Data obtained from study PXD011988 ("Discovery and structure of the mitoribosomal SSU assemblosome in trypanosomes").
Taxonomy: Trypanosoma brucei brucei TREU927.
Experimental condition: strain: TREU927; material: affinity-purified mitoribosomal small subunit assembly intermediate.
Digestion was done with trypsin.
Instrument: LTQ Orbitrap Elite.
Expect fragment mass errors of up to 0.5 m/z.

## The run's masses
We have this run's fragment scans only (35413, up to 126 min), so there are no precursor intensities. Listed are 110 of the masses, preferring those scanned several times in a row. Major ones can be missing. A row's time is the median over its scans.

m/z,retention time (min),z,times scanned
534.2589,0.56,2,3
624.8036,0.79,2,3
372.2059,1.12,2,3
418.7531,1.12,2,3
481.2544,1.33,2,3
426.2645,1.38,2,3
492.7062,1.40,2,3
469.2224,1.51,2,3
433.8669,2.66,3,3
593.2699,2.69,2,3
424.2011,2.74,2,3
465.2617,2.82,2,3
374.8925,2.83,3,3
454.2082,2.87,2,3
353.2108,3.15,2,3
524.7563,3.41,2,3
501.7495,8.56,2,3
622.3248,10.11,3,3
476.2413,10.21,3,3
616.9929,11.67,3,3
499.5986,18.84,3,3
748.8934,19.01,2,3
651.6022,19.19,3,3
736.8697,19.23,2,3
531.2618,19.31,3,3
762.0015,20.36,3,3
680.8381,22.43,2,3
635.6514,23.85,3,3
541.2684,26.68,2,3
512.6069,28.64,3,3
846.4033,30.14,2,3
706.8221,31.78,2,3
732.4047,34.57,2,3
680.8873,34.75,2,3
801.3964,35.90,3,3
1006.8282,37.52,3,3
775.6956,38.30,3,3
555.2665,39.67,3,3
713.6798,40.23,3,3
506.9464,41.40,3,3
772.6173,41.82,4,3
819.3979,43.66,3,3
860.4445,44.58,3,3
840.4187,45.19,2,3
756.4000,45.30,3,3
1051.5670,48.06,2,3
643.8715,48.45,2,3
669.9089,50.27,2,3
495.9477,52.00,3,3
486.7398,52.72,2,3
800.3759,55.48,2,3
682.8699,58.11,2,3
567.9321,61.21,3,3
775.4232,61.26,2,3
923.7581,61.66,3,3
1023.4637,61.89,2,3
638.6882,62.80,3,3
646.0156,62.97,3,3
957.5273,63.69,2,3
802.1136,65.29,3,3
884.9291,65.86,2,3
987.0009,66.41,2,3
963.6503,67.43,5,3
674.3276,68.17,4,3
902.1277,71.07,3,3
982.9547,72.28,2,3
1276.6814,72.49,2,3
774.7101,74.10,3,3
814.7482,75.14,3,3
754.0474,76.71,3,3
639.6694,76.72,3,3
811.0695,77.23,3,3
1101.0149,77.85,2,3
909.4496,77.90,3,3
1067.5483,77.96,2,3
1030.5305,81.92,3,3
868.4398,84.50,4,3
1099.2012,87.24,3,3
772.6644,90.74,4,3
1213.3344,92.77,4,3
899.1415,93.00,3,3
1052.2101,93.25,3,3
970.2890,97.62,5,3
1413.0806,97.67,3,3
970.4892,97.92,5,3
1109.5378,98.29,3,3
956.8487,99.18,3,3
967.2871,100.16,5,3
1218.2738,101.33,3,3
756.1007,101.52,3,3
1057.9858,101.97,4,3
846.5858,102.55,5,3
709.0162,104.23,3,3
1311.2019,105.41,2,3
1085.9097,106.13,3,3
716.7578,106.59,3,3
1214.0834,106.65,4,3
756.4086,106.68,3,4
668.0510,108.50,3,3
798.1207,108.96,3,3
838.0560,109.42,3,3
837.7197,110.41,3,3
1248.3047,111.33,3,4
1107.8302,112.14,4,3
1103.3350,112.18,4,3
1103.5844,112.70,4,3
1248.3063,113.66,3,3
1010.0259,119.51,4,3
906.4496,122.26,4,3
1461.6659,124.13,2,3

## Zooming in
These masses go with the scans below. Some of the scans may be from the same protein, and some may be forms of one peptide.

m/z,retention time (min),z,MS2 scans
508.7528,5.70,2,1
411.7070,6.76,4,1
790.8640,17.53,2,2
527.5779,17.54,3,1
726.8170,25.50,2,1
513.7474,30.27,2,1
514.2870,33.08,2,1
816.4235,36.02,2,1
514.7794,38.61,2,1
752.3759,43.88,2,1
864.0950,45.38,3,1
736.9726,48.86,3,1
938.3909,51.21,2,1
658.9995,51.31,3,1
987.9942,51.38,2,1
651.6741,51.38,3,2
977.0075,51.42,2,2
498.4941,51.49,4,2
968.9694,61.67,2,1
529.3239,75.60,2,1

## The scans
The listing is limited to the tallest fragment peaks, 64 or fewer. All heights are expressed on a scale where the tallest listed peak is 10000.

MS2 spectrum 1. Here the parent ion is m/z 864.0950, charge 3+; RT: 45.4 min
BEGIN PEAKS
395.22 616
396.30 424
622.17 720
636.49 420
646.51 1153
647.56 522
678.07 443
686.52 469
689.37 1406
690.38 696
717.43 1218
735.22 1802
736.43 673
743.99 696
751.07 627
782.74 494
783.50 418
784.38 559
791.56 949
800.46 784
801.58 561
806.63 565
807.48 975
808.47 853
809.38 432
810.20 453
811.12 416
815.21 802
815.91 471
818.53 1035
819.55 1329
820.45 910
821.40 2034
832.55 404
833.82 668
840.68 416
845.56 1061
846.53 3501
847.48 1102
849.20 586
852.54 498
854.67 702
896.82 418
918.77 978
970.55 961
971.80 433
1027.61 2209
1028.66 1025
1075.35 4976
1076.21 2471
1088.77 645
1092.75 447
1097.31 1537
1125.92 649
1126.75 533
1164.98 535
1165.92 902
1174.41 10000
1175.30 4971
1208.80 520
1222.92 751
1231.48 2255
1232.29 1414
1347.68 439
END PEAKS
Call: KNPTPSEWYDESKGPLNPNFLR as its M+1 isotope (80%); KNPTPSEWYDESKGPLN[+0.9840]PNFLR (10%); KNPTPSEWYDESKGPLNPN[+0.9840]FLR (5%)
Peak identities (first sequence):
622.17	y11++
646.51	y5
647.56	y5 M+1
686.52	y12++
743.99	y13++
821.40	y21+++
918.77	y15++
970.55	y8
1027.61	y9
1028.66	y9 M+1
1075.35	y18++
1174.41	y20++
1231.48	y21++
1347.68	b11

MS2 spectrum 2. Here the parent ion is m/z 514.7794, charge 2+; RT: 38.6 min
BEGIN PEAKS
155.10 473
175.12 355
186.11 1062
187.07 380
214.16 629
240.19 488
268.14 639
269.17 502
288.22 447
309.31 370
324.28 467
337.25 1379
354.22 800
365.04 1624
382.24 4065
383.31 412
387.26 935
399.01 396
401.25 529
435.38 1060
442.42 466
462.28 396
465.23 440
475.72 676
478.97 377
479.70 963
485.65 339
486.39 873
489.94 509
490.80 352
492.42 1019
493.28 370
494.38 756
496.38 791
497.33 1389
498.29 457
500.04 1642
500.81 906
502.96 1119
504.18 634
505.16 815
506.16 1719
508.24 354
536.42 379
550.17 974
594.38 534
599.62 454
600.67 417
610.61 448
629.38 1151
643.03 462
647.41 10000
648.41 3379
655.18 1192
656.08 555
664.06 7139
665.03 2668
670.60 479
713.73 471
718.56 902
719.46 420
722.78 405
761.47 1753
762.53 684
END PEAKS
Call: GPLNPN[+0.9840]FLR (99%)
Peak identities:
155.10	b2
175.12	y1
240.19	a3
268.14	b3
288.22	y2
382.24	b4
383.31	b4 M+1
435.38	y3
462.28	b5-NH3
486.39	y8++
506.16	precursor-H2O++
594.38	b6
629.38	y5-H2O
647.41	y5
648.41	y5 M+1
761.47	y6
762.53	y6 M+1

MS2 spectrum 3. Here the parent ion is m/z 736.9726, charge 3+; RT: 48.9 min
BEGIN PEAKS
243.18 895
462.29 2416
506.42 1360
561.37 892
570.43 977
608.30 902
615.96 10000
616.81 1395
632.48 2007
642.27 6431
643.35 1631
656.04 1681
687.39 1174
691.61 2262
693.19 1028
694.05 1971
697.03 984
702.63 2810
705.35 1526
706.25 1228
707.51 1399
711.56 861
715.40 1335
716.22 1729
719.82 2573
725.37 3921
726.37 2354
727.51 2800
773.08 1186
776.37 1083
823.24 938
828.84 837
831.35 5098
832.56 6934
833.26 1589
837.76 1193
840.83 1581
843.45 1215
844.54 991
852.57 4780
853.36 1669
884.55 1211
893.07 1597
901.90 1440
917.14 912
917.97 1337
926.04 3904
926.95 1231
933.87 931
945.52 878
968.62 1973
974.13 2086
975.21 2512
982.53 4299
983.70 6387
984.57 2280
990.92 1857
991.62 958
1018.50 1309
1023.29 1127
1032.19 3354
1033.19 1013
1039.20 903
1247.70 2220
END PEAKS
Call: unknown

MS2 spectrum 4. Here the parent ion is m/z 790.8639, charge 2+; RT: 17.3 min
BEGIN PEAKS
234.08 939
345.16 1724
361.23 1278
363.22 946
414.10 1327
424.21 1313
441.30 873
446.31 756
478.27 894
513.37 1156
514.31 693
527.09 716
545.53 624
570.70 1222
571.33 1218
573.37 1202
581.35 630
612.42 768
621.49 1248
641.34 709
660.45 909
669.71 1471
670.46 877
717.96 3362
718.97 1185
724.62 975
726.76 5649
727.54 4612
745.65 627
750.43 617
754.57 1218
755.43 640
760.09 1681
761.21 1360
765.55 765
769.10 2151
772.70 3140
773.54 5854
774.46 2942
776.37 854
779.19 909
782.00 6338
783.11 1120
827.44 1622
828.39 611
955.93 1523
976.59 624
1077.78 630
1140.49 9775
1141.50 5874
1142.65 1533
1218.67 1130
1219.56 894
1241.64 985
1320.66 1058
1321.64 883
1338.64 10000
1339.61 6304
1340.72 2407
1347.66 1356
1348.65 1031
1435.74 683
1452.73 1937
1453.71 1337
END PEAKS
Call: KNPTPSEWYDESK (99%)
Peak identities:
234.08	y2
345.16	y3-H2O
363.22	y3
424.21	b4-NH3
441.30	b4
478.27	y4
513.37	y8-H2O++
612.42	y10-H2O++
621.49	y10++
641.34	y5
717.96	b12++ or y12-H2O++
726.76	y12++
754.57	b7
755.43	b7 M+1
782.00	precursor-H2O++
827.44	y6
828.39	y6 M+1
1140.49	y9
1141.50	y9 M+1
1218.67	b10
1219.56	b10 M+1
1241.64	y10
1320.66	y11-H2O
1338.64	y11
1339.61	y11 M+1
1347.66	b11
1348.65	b11 M+1
1435.74	y12-NH3
1452.73	y12
1453.71	y12 M+1

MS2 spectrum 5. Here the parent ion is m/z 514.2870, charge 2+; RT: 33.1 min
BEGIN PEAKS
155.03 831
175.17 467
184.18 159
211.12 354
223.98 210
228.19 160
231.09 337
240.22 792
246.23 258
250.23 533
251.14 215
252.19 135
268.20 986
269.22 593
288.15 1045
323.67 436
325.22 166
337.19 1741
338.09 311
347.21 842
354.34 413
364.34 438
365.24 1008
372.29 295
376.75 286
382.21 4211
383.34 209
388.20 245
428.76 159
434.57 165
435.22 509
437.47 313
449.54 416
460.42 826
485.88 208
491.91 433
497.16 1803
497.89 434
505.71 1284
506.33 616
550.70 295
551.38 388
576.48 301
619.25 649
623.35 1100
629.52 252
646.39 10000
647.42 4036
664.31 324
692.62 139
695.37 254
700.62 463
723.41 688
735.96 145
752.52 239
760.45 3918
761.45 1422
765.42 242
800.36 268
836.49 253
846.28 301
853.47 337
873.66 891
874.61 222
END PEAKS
Relative to scan 2, this peptide measures about 0.98 Da lighter. The peaks in common include scan 2's b2, b3, b4, y1, y2 and y3.
Call: GPLNPNFLR (99%)
Peak identities:
155.03	b2
175.17	y1
240.22	a3
250.23	b3-H2O
268.20	b3
288.15	y2
323.67	y5++
365.24	b4-NH3
382.21	b4
383.34	b4 M+1
435.22	y3
646.39	y5
647.42	y5 M+1
723.41	b7-NH3
760.45	y6
761.45	y6 M+1
836.49	b8-NH3
853.47	b8
873.66	y7
874.61	y7 M+1

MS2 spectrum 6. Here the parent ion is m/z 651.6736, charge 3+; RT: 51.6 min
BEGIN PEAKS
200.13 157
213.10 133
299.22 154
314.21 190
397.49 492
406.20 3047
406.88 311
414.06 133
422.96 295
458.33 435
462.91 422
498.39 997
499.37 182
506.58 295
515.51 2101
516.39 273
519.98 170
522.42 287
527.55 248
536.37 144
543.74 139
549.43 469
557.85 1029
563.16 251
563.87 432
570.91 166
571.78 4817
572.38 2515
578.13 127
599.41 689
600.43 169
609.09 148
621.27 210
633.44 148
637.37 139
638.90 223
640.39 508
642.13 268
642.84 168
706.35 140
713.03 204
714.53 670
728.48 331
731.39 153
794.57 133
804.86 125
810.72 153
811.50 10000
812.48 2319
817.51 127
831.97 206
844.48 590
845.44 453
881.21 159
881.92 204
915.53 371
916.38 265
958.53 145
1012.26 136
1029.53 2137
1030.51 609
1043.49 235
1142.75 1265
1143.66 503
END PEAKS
Call: SHYEVDIANLPDTPLIR (99%)
Peak identities:
406.20	y7++
422.96	b7++
458.33	b8++
462.91	y8++
498.39	y4
499.37	y4 M+1
515.51	b9++
571.78	b10++
599.41	y5
600.43	y5 M+1
714.53	y6
728.48	b13++
811.50	y7
812.48	y7 M+1
844.48	b7
915.53	b8
916.38	b8 M+1
1029.53	b9
1030.51	b9 M+1
1142.75	b10
1143.66	b10 M+1

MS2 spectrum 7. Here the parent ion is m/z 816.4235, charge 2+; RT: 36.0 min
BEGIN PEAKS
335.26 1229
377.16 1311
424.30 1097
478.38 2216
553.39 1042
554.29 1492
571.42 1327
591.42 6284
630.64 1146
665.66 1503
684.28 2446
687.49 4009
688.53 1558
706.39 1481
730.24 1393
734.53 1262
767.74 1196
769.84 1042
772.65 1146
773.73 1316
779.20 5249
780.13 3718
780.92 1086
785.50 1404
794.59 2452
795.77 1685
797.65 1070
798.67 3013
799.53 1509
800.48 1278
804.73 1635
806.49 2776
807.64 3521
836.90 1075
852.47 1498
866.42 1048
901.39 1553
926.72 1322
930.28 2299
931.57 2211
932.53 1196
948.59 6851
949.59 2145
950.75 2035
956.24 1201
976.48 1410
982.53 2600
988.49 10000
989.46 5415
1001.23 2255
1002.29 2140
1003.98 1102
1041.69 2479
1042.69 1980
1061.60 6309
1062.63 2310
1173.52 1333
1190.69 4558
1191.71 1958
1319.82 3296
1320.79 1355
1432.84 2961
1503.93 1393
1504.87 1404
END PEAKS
Call: KAIEELQNDLTAMR (99%)
Peak identities:
377.16	y3
424.30	b4-H2O
478.38	y4
553.39	b5-H2O
571.42	b5
591.42	y5
706.39	y6
794.59	b7-H2O
807.64	precursor-H2O++
926.72	b8
931.57	y8-NH3
932.53	y8-NH3 M+1
948.59	y8
949.59	y8 M+1
1041.69	b9
1042.69	b9 M+1
1061.60	y9
1062.63	y9 M+1
1190.69	y10
1191.71	y10 M+1
1319.82	y11
1320.79	y11 M+1
1432.84	y12
1503.93	y13
1504.87	y13 M+1

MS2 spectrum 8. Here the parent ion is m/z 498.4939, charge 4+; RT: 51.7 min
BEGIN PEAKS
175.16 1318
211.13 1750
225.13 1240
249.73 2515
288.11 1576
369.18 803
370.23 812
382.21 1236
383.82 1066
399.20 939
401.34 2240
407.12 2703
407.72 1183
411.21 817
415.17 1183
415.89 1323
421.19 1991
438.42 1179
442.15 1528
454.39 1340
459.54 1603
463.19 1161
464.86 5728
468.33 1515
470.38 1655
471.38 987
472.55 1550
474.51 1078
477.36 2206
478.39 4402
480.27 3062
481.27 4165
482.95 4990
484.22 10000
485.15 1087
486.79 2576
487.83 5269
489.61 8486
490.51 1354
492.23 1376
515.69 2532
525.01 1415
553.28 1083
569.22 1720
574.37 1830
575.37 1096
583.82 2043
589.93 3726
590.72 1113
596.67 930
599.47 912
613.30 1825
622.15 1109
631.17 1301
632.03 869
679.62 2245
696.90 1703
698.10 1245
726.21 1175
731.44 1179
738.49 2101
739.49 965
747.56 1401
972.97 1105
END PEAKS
Call: no confident match

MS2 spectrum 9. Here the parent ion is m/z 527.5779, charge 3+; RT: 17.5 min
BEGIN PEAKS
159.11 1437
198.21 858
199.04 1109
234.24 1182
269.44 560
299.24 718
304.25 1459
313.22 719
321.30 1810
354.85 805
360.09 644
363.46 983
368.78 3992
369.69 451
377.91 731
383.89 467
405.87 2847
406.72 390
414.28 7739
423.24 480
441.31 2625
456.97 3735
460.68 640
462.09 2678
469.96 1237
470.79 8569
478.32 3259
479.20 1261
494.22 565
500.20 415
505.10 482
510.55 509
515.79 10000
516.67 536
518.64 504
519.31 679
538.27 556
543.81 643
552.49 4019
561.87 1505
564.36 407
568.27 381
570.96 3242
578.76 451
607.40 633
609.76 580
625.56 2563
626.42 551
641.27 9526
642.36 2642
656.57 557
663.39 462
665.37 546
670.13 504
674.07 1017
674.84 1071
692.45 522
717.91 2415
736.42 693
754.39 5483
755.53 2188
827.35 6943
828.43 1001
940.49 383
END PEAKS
Same neutral mass as scan 4, in a different charge state and at about the same time. Recurring here: scan 4's b4, b7, y2, y3, y4, y5 and y6.
Call: KNPTPSEWYDESK (99%)
Peak identities:
159.11	imm(W)
234.24	y2
304.25	b6-H2O++
313.22	b6++
321.30	y5++
363.46	y3
377.91	b7++
414.28	y6++
423.24	b4-H2O
441.31	b4
469.96	y7-H2O++
470.79	b8++
478.32	y4
479.20	y4 M+1
538.27	b5
552.49	b9++
561.87	y9-H2O++
570.96	y9++
607.40	b6-H2O
609.76	b10++
625.56	b6
626.42	b6 M+1
641.27	y5
642.36	y5 M+1
670.13	y11++
717.91	b12++ or y12-H2O++
736.42	b7-H2O
754.39	b7
755.53	b7 M+1
827.35	y6
828.43	y6 M+1
940.49	b8

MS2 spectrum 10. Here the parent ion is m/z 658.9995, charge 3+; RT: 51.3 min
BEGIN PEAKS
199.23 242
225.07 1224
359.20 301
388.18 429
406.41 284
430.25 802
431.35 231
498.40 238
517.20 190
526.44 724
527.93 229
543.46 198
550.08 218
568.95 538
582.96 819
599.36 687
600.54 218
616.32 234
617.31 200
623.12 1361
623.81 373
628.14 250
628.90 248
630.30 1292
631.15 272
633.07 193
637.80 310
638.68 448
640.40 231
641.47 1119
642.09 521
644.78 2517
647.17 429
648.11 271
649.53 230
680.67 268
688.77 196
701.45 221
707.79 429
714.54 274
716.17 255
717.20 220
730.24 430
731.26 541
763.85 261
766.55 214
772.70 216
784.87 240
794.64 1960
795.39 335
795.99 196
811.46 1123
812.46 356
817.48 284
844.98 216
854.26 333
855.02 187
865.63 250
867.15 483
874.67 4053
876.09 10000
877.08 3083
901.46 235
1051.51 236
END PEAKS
Relative to scan 6, the neutral mass is about 21.98 Da heavier. The peaks in common include that scan's y4, y5, y6 and y7. Shifted by that mass, divided by the ion's charge: scan 6's b9 to 1051.51, b9++ to 526.44, b10++ to 582.96.
Call: SHYEVDIANLPDTPLIR + a sodium ion in place of a proton (+21.982 Da) (site open) (90%)
Peak identities:
225.07	b2
388.18	b3
498.40	y4
517.20	b4
526.44	b9++
582.96	b10++
599.36	y5
600.54	y5 M+1
616.32	b5
623.12	b11-NH3++
630.30	y16+++
714.54	y6
794.64	y14++
811.46	y7
812.46	y7 M+1
876.09	y15++
1051.51	b9

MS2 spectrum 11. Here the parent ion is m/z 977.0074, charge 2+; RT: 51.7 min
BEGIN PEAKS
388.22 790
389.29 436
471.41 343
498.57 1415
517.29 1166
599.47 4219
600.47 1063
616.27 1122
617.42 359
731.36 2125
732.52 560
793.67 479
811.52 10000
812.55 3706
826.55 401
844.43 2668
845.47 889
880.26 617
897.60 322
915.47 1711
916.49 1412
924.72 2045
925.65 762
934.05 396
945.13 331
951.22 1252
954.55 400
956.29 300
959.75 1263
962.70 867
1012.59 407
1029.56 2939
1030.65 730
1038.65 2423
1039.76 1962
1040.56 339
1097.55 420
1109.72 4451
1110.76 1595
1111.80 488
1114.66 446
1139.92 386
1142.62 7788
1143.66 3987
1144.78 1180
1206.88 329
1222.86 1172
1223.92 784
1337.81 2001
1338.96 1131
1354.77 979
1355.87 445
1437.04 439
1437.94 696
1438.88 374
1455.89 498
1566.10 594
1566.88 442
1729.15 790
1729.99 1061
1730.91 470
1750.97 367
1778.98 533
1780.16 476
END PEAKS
Same neutral mass as scan 6, in a different charge state and at about the same time. Recurring here: scan 6's b7, b8, b9, b10, y4, y5 and y7.
Call: SHYEVDIANLPDTPLIR (99%)
Peak identities:
388.22	b3
498.57	y4
517.29	b4
599.47	y5
600.47	y5 M+1
616.27	b5
617.42	b5 M+1
731.36	b6
732.52	b6 M+1
793.67	y7-H2O
811.52	y7
812.55	y7 M+1
826.55	b7-H2O
844.43	b7
845.47	b7 M+1
897.60	b8-H2O
915.47	b8
924.72	y8
925.65	y8 M+1
1012.59	b9-NH3
1029.56	b9
1030.65	b9 M+1
1038.65	y9
1039.76	y9 M+1
1109.72	y10
1110.76	y10 M+1
1114.66	a10
1142.62	b10
1143.66	b10 M+1
1222.86	y11
1223.92	y11 M+1
1337.81	y12
1338.96	y12 M+1
1354.77	b12
1355.87	b12 M+1
1455.89	b13
1750.97	a16
1778.98	b16
1780.16	b16 M+1

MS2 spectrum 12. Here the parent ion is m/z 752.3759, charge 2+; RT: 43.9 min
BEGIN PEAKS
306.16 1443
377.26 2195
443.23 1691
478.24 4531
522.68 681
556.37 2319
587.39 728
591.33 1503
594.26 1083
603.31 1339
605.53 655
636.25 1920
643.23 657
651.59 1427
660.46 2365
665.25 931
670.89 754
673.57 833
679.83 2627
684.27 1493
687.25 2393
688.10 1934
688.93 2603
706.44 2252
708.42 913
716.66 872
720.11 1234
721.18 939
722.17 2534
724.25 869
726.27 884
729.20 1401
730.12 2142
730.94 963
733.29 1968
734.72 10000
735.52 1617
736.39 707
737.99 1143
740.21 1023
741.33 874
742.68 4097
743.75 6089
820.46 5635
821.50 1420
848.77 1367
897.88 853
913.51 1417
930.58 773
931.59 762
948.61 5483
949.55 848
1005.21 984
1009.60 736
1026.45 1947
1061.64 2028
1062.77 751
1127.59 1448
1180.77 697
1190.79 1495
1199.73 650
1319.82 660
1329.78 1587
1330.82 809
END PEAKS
Relative to scan 7, the neutral mass is about 128.10 Da lighter. The peaks in common include scan 7's y3, y4, y5, y6, y8, y9, y10 and y11. Shifted by that mass: scan 7's b5 to 443.23 (b4 here), b9 to 913.51 (b8 here).
Call: AIEELQNDLTAMR (99%)
Peak identities:
306.16	y2
377.26	y3
443.23	b4
478.24	y4
556.37	b5
591.33	y5
660.46	y11++
684.27	b6
706.44	y6
743.75	precursor-H2O++
820.46	y7
821.50	y7 M+1
913.51	b8
930.58	y8-H2O
948.61	y8
949.55	y8 M+1
1009.60	b9-NH3
1026.45	b9
1061.64	y9
1062.77	y9 M+1
1127.59	b10
1180.77	b11-H2O
1190.79	y10
1319.82	y11
1329.78	b12
1330.82	b12 M+1

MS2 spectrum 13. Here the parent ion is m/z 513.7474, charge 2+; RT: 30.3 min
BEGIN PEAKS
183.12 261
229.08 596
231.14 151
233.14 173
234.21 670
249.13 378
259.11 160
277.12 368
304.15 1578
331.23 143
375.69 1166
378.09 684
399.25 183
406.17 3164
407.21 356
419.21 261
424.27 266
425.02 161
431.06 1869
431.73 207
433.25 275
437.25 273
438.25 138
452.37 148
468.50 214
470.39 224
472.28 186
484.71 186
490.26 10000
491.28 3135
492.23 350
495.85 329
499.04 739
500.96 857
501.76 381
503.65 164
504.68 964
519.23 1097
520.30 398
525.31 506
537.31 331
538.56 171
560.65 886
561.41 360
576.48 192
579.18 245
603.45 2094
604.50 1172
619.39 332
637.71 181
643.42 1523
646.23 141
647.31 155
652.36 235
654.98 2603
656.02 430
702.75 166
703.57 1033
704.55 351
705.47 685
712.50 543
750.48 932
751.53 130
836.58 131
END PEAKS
Call: EFFIGEER (99%)
Peak identities:
249.13	a2
277.12	b2
304.15	y2
375.69	y6++
406.17	b3-H2O
407.21	b3-H2O M+1
424.27	b3
433.25	y3
490.26	y4
491.28	y4 M+1
504.68	precursor-H2O++
519.23	b4-H2O
520.30	b4-H2O M+1
537.31	b4
603.45	y5
705.47	b6-H2O
750.48	y6
751.53	y6 M+1

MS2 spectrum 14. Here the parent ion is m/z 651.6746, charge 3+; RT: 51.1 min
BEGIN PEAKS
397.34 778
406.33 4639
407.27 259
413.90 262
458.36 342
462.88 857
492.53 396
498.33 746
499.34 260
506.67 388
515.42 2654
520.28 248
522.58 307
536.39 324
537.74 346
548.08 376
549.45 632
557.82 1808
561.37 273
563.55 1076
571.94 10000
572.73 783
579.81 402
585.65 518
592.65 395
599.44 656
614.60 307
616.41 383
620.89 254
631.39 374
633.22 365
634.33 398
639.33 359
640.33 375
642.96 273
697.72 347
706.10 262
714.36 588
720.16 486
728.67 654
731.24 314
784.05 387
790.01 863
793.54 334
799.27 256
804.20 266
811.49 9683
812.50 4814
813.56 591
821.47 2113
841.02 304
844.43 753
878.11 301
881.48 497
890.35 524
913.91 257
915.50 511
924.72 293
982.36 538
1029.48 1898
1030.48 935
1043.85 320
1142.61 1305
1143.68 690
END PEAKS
Same neutral mass as scan 11, at another charge. Shared peaks include scan 11's b6, b7, b8, b9, b10, y4, y5 and y7.
Call: SHYEVDIANLPDTPLIR (99%)
Peak identities:
406.33	y7++
458.36	b8++
462.88	y8++
498.33	y4
499.34	y4 M+1
515.42	b9++
563.55	b10-NH3++
571.94	b10++
599.44	y5
714.36	y6
731.24	b6
811.49	y7
812.50	y7 M+1
844.43	b7
915.50	b8
1029.48	b9
1030.48	b9 M+1
1142.61	b10
1143.68	b10 M+1

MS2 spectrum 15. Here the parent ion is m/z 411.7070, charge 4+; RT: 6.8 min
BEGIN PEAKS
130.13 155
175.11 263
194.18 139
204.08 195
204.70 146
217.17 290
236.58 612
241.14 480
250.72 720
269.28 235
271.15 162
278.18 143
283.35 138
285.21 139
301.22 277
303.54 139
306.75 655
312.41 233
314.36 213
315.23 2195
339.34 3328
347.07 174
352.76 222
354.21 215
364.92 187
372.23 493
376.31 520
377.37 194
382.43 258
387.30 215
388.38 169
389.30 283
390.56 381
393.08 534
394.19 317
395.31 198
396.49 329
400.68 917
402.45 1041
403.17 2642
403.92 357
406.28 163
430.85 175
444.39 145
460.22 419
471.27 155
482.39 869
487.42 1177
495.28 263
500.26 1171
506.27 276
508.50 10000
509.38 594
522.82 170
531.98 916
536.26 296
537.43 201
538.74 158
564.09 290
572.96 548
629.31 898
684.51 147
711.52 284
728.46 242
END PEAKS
Call: HYAQEPAYHPFRK (90%); TDPGEEC[+57.0215]LLSAVAGPK (5%)
Peak identities (first sequence):
301.22	b2
315.23	b5++
339.34	y8+++
354.21	b3-H2O
372.23	b3
482.39	b4-H2O
500.26	b4
508.50	y8++
572.96	y9++
629.31	b5

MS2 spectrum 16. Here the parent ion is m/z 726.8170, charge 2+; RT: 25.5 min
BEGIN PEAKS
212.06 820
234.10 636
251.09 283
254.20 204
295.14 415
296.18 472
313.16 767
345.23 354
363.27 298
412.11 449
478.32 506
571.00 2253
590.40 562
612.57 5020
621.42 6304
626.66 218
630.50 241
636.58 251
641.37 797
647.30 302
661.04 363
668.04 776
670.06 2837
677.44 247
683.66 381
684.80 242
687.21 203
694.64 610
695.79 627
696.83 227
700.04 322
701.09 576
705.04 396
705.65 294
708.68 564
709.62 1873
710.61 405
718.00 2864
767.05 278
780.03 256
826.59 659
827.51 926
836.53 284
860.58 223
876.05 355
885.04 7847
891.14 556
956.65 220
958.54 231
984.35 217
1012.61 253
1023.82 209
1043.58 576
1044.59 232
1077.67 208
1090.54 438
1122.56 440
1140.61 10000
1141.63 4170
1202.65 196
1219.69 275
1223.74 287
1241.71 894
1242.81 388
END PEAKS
Compared with scan 9, the neutral mass is about 128.09 Da lighter. Shared peaks include scan 9's y2, y3, y4, y5, y6, y9++ and y11++. Moved by the same mass: scan 9's b4 to 313.16 (b3 here).
Call: NPTPSEWYDESK (99%)
Peak identities:
212.06	b2
234.10	y2
295.14	b3-H2O
296.18	b3-NH3
313.16	b3
345.23	y3-H2O
363.27	y3
478.32	y4
571.00	y9++
612.57	y10-H2O++
621.42	y10++
641.37	y5
670.06	y11++
718.00	precursor-H2O++
827.51	y6
958.54	b8-NH3
1043.58	y8
1044.59	y8 M+1
1090.54	b9
1122.56	y9-H2O
1140.61	y9
1141.63	y9 M+1
1202.65	b10-NH3
1219.69	b10
1223.74	y10-H2O
1241.71	y10
1242.81	y10 M+1

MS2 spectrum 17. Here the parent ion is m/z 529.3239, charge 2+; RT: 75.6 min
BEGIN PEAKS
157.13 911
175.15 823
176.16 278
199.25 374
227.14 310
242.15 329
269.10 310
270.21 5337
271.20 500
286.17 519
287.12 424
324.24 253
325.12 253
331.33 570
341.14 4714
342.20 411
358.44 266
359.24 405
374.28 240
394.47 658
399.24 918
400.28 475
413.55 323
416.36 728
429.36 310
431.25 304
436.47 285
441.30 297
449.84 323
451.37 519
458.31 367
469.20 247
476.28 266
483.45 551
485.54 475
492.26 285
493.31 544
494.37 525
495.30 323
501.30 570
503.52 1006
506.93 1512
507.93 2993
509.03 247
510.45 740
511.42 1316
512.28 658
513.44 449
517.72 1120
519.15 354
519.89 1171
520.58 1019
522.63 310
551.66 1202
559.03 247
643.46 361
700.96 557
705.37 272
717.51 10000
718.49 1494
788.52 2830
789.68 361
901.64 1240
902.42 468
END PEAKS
Call: RLAATSVALR (65%)
Peak identities:
157.13	y1-H2O
175.15	y1
242.15	a2
270.21	b2
324.24	b3-NH3
341.14	b3
359.24	y3
441.30	y4-NH3
458.31	y4
520.58	precursor-H2O++
717.51	y7
718.49	y7 M+1
788.52	y8
789.68	y8 M+1
901.64	y9

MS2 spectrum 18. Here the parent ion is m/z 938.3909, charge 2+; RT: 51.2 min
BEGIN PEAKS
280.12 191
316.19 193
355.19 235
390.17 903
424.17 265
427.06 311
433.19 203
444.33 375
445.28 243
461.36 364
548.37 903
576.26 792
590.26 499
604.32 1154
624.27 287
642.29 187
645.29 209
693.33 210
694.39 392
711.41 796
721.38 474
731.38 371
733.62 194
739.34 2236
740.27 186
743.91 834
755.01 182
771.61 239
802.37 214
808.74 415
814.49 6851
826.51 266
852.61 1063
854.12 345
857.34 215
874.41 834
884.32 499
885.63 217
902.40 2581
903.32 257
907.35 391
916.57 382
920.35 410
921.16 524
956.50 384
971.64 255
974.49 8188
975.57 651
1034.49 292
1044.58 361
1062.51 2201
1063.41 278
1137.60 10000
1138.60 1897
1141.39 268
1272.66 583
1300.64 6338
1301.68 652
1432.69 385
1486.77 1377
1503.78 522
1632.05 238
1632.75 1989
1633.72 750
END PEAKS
Call: MEEWYYC[+57.0215]PLC[+57.0215]AEPK (99%)
Peak identities:
355.19	y3-H2O
390.17	b3
444.33	y4
548.37	a4
576.26	b4
604.32	y5
711.41	a5
721.38	b5-H2O
739.34	b5
740.27	b5 M+1
743.91	y11++
814.49	y7
874.41	a6
884.32	b6-H2O
902.40	b6
903.32	b6 M+1
956.50	y8-H2O
974.49	y8
975.57	y8 M+1
1034.49	a7
1062.51	b7
1063.41	b7 M+1
1137.60	y9
1138.60	y9 M+1
1141.39	b8-H2O
1272.66	b9
1300.64	y10
1301.68	y10 M+1
1432.69	b10
1486.77	y11
1503.78	b11
1632.75	b12
1633.72	b12 M+1

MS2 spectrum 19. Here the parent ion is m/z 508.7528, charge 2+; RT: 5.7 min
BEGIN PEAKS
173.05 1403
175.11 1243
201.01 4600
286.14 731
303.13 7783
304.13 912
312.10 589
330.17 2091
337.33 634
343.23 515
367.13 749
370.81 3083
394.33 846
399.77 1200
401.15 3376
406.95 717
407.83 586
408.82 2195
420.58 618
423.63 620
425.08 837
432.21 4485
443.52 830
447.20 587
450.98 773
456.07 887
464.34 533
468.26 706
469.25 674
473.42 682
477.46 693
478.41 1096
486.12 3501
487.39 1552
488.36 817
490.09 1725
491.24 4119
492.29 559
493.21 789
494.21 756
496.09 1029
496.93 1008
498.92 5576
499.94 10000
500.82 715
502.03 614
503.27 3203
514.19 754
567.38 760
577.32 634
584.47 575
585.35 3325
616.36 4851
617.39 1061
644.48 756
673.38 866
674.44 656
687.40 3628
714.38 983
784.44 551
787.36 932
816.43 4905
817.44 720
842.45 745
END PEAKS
Call: AEEALAEQR (99%)
Peak identities:
173.05	a2
175.11	y1
201.01	b2
286.14	y2-NH3
303.13	y2
312.10	b3-H2O
330.17	b3
399.77	y7-H2O++
401.15	b4
408.82	y7++
432.21	y3
473.42	y8++
499.94	precursor-H2O++
503.27	y4
514.19	b5
567.38	b6-H2O
585.35	b6
616.36	y5
617.39	y5 M+1
687.40	y6
714.38	b7
816.43	y7
817.44	y7 M+1
842.45	b8

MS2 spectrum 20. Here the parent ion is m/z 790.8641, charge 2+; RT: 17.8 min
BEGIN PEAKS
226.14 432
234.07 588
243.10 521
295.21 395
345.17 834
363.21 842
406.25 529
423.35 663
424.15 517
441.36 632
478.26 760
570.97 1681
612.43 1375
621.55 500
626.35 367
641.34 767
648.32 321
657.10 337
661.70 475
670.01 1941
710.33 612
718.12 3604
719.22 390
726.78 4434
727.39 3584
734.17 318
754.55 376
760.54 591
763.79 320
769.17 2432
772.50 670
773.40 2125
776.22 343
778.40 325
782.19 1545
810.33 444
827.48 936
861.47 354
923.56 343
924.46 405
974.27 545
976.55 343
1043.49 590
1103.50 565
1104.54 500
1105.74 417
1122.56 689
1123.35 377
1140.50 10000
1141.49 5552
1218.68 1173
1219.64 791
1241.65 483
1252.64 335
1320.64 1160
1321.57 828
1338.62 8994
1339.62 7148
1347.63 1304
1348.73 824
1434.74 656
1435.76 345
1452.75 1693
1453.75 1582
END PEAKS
Same precursor as scan 4 and at about the same time. The peaks in common include scan 4's y5, y6, y9, y10, y10++, y11, y12 and y12++.
Call: KNPTPSEWYDESK (99%)
Peak identities:
226.14	b2-NH3
234.07	y2
243.10	b2
345.17	y3-H2O
363.21	y3
423.35	b4-H2O
441.36	b4
478.26	y4
570.97	y9++
612.43	y10-H2O++
621.55	y10++
641.34	y5
670.01	y11++
718.12	b12++ or y12-H2O++
726.78	y12++
754.55	b7
782.19	precursor-H2O++
810.33	y6-NH3
827.48	y6
923.56	b8-NH3
1043.49	y8
1103.50	b9
1104.54	b9 M+1
1122.56	y9-H2O
1140.50	y9
1141.49	y9 M+1
1218.68	b10
1219.64	b10 M+1
1241.65	y10
1320.64	y11-H2O
1338.62	y11
1339.62	y11 M+1
1347.63	b11
1348.73	b11 M+1
1452.75	y12
1453.75	y12 M+1

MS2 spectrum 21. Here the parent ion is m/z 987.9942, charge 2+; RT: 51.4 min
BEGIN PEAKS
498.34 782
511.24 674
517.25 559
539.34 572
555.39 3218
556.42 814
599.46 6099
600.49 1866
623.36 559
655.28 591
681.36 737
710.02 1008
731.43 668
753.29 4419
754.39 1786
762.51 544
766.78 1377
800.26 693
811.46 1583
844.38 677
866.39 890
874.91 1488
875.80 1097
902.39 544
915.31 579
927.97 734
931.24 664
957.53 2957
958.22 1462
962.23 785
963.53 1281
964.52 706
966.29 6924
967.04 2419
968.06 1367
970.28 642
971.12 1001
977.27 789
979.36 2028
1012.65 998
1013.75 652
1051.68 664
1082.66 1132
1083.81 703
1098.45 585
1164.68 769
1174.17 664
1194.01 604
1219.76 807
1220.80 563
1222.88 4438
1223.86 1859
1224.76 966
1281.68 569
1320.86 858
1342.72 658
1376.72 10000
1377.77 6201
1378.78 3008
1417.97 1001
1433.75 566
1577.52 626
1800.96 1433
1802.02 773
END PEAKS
Same neutral mass as scan 10, in a different charge state and at about the same time. Shared peaks include that scan's b4, b9, y4, y5 and y7.
Call: SHYEVDIANLPDTPLIR and a sodium ion in place of a proton (+21.982 Da), position not fixed by the fragments (90%)
Peak identities:
498.34	y4
517.25	b4
555.39	y10++
599.46	y5
600.49	y5 M+1
753.29	b6
754.39	b6 M+1
811.46	y7
866.39	b7
979.36	precursor-H2O++
1051.68	b9
1164.68	b10
1222.88	y11
1223.86	y11 M+1
1342.72	y12-NH3
1376.72	b12
1377.77	b12 M+1
1800.96	b16
1802.02	b16 M+1

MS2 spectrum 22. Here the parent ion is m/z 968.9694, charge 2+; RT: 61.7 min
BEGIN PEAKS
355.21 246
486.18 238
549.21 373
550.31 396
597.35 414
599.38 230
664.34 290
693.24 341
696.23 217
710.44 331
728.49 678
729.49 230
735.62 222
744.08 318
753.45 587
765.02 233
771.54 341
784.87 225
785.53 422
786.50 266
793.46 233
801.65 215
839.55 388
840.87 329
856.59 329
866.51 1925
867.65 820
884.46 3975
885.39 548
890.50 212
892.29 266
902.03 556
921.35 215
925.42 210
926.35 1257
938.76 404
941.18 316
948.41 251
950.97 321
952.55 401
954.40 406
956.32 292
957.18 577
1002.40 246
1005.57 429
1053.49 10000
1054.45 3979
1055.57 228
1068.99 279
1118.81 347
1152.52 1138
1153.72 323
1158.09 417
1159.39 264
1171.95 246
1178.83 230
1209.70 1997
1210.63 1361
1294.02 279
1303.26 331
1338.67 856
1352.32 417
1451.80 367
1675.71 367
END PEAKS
Call: GLSEVLEGVPYEDMGVSR (99%)
Peak identities:
486.18	b5
549.21	y5
599.38	b6
664.34	y6
710.44	b7-H2O
728.49	b7
729.49	b7 M+1
785.53	b8
786.50	b8 M+1
793.46	y7
856.59	a9
866.51	b9-H2O
867.65	b9-H2O M+1
884.46	b9
885.39	b9 M+1
956.32	y8
1053.49	y9
1054.45	y9 M+1
1152.52	y10
1209.70	y11
1210.63	y11 M+1
1338.67	y12
1451.80	y13
1675.71	b16

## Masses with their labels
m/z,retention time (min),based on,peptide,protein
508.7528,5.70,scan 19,AEEALAEQR,Tb05.45E22.420
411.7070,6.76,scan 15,HYAQEPAYHPFRK,Uncharacterized protein (Q389D7)
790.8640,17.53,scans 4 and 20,KNPTPSEWYDESK,Tb05.45E22.420
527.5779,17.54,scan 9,KNPTPSEWYDESK,Tb05.45E22.420
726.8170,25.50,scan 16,NPTPSEWYDESK,Tb05.45E22.420
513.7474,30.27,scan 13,EFFIGEER,Tb05.45E22.420
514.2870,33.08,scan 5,GPLNPNFLR,Tb05.45E22.420
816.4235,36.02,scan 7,KAIEELQNDLTAMR,Succinate dehydrogenase subunit (Q584Q7)
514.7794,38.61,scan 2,GPLNPN[+0.9840]FLR,Tb05.45E22.420
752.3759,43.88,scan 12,AIEELQNDLTAMR,Succinate dehydrogenase subunit (Q584Q7)
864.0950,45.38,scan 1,KNPTPSEWYDESKGPLNPNFLR as its M+1 isotope (uncertain),Tb05.45E22.420
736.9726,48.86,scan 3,no label,-
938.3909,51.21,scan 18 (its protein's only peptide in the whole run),MEEWYYC[+57.0215]PLC[+57.0215]AEPK,Tb04.1H19.670 (rests on one peptide)
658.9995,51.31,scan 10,"SHYEVDIANLPDTPLIR and a sodium ion in place of a proton (+21.982 Da), position not fixed by the fragments",Tb05.45E22.420
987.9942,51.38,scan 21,SHYEVDIANLPDTPLIR with a sodium ion in place of a proton (+21.982 Da); the site is not settled,Tb05.45E22.420
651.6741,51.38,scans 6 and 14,SHYEVDIANLPDTPLIR,Tb05.45E22.420
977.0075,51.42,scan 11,SHYEVDIANLPDTPLIR,Tb05.45E22.420
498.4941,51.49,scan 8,no label,-
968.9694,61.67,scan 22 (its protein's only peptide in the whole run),GLSEVLEGVPYEDMGVSR,Uncharacterized protein (Q385Y5) (rests on one peptide)
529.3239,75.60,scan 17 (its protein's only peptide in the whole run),RLAATSVALR (uncertain),"RNA helicase (Q382X0), if the peptide is right (rests on one peptide)"

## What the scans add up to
- Scans 1, 2, 4, 5, 6, 9, 10, 11, 13, 14, 16, 19, 20 and 21: 7 peptides of Uncharacterized protein (Tb05.45E22.420, Q57Z37). These scans cover residues 120-128, 134-155, 159-175 and 179-186 of its 191 residues.
- Scans 7 and 12: 2 peptides of Succinate dehydrogenase subunit (Tb06.4M18.1060, Q584Q7). These scans cover residues 210-223 of its 240 residues.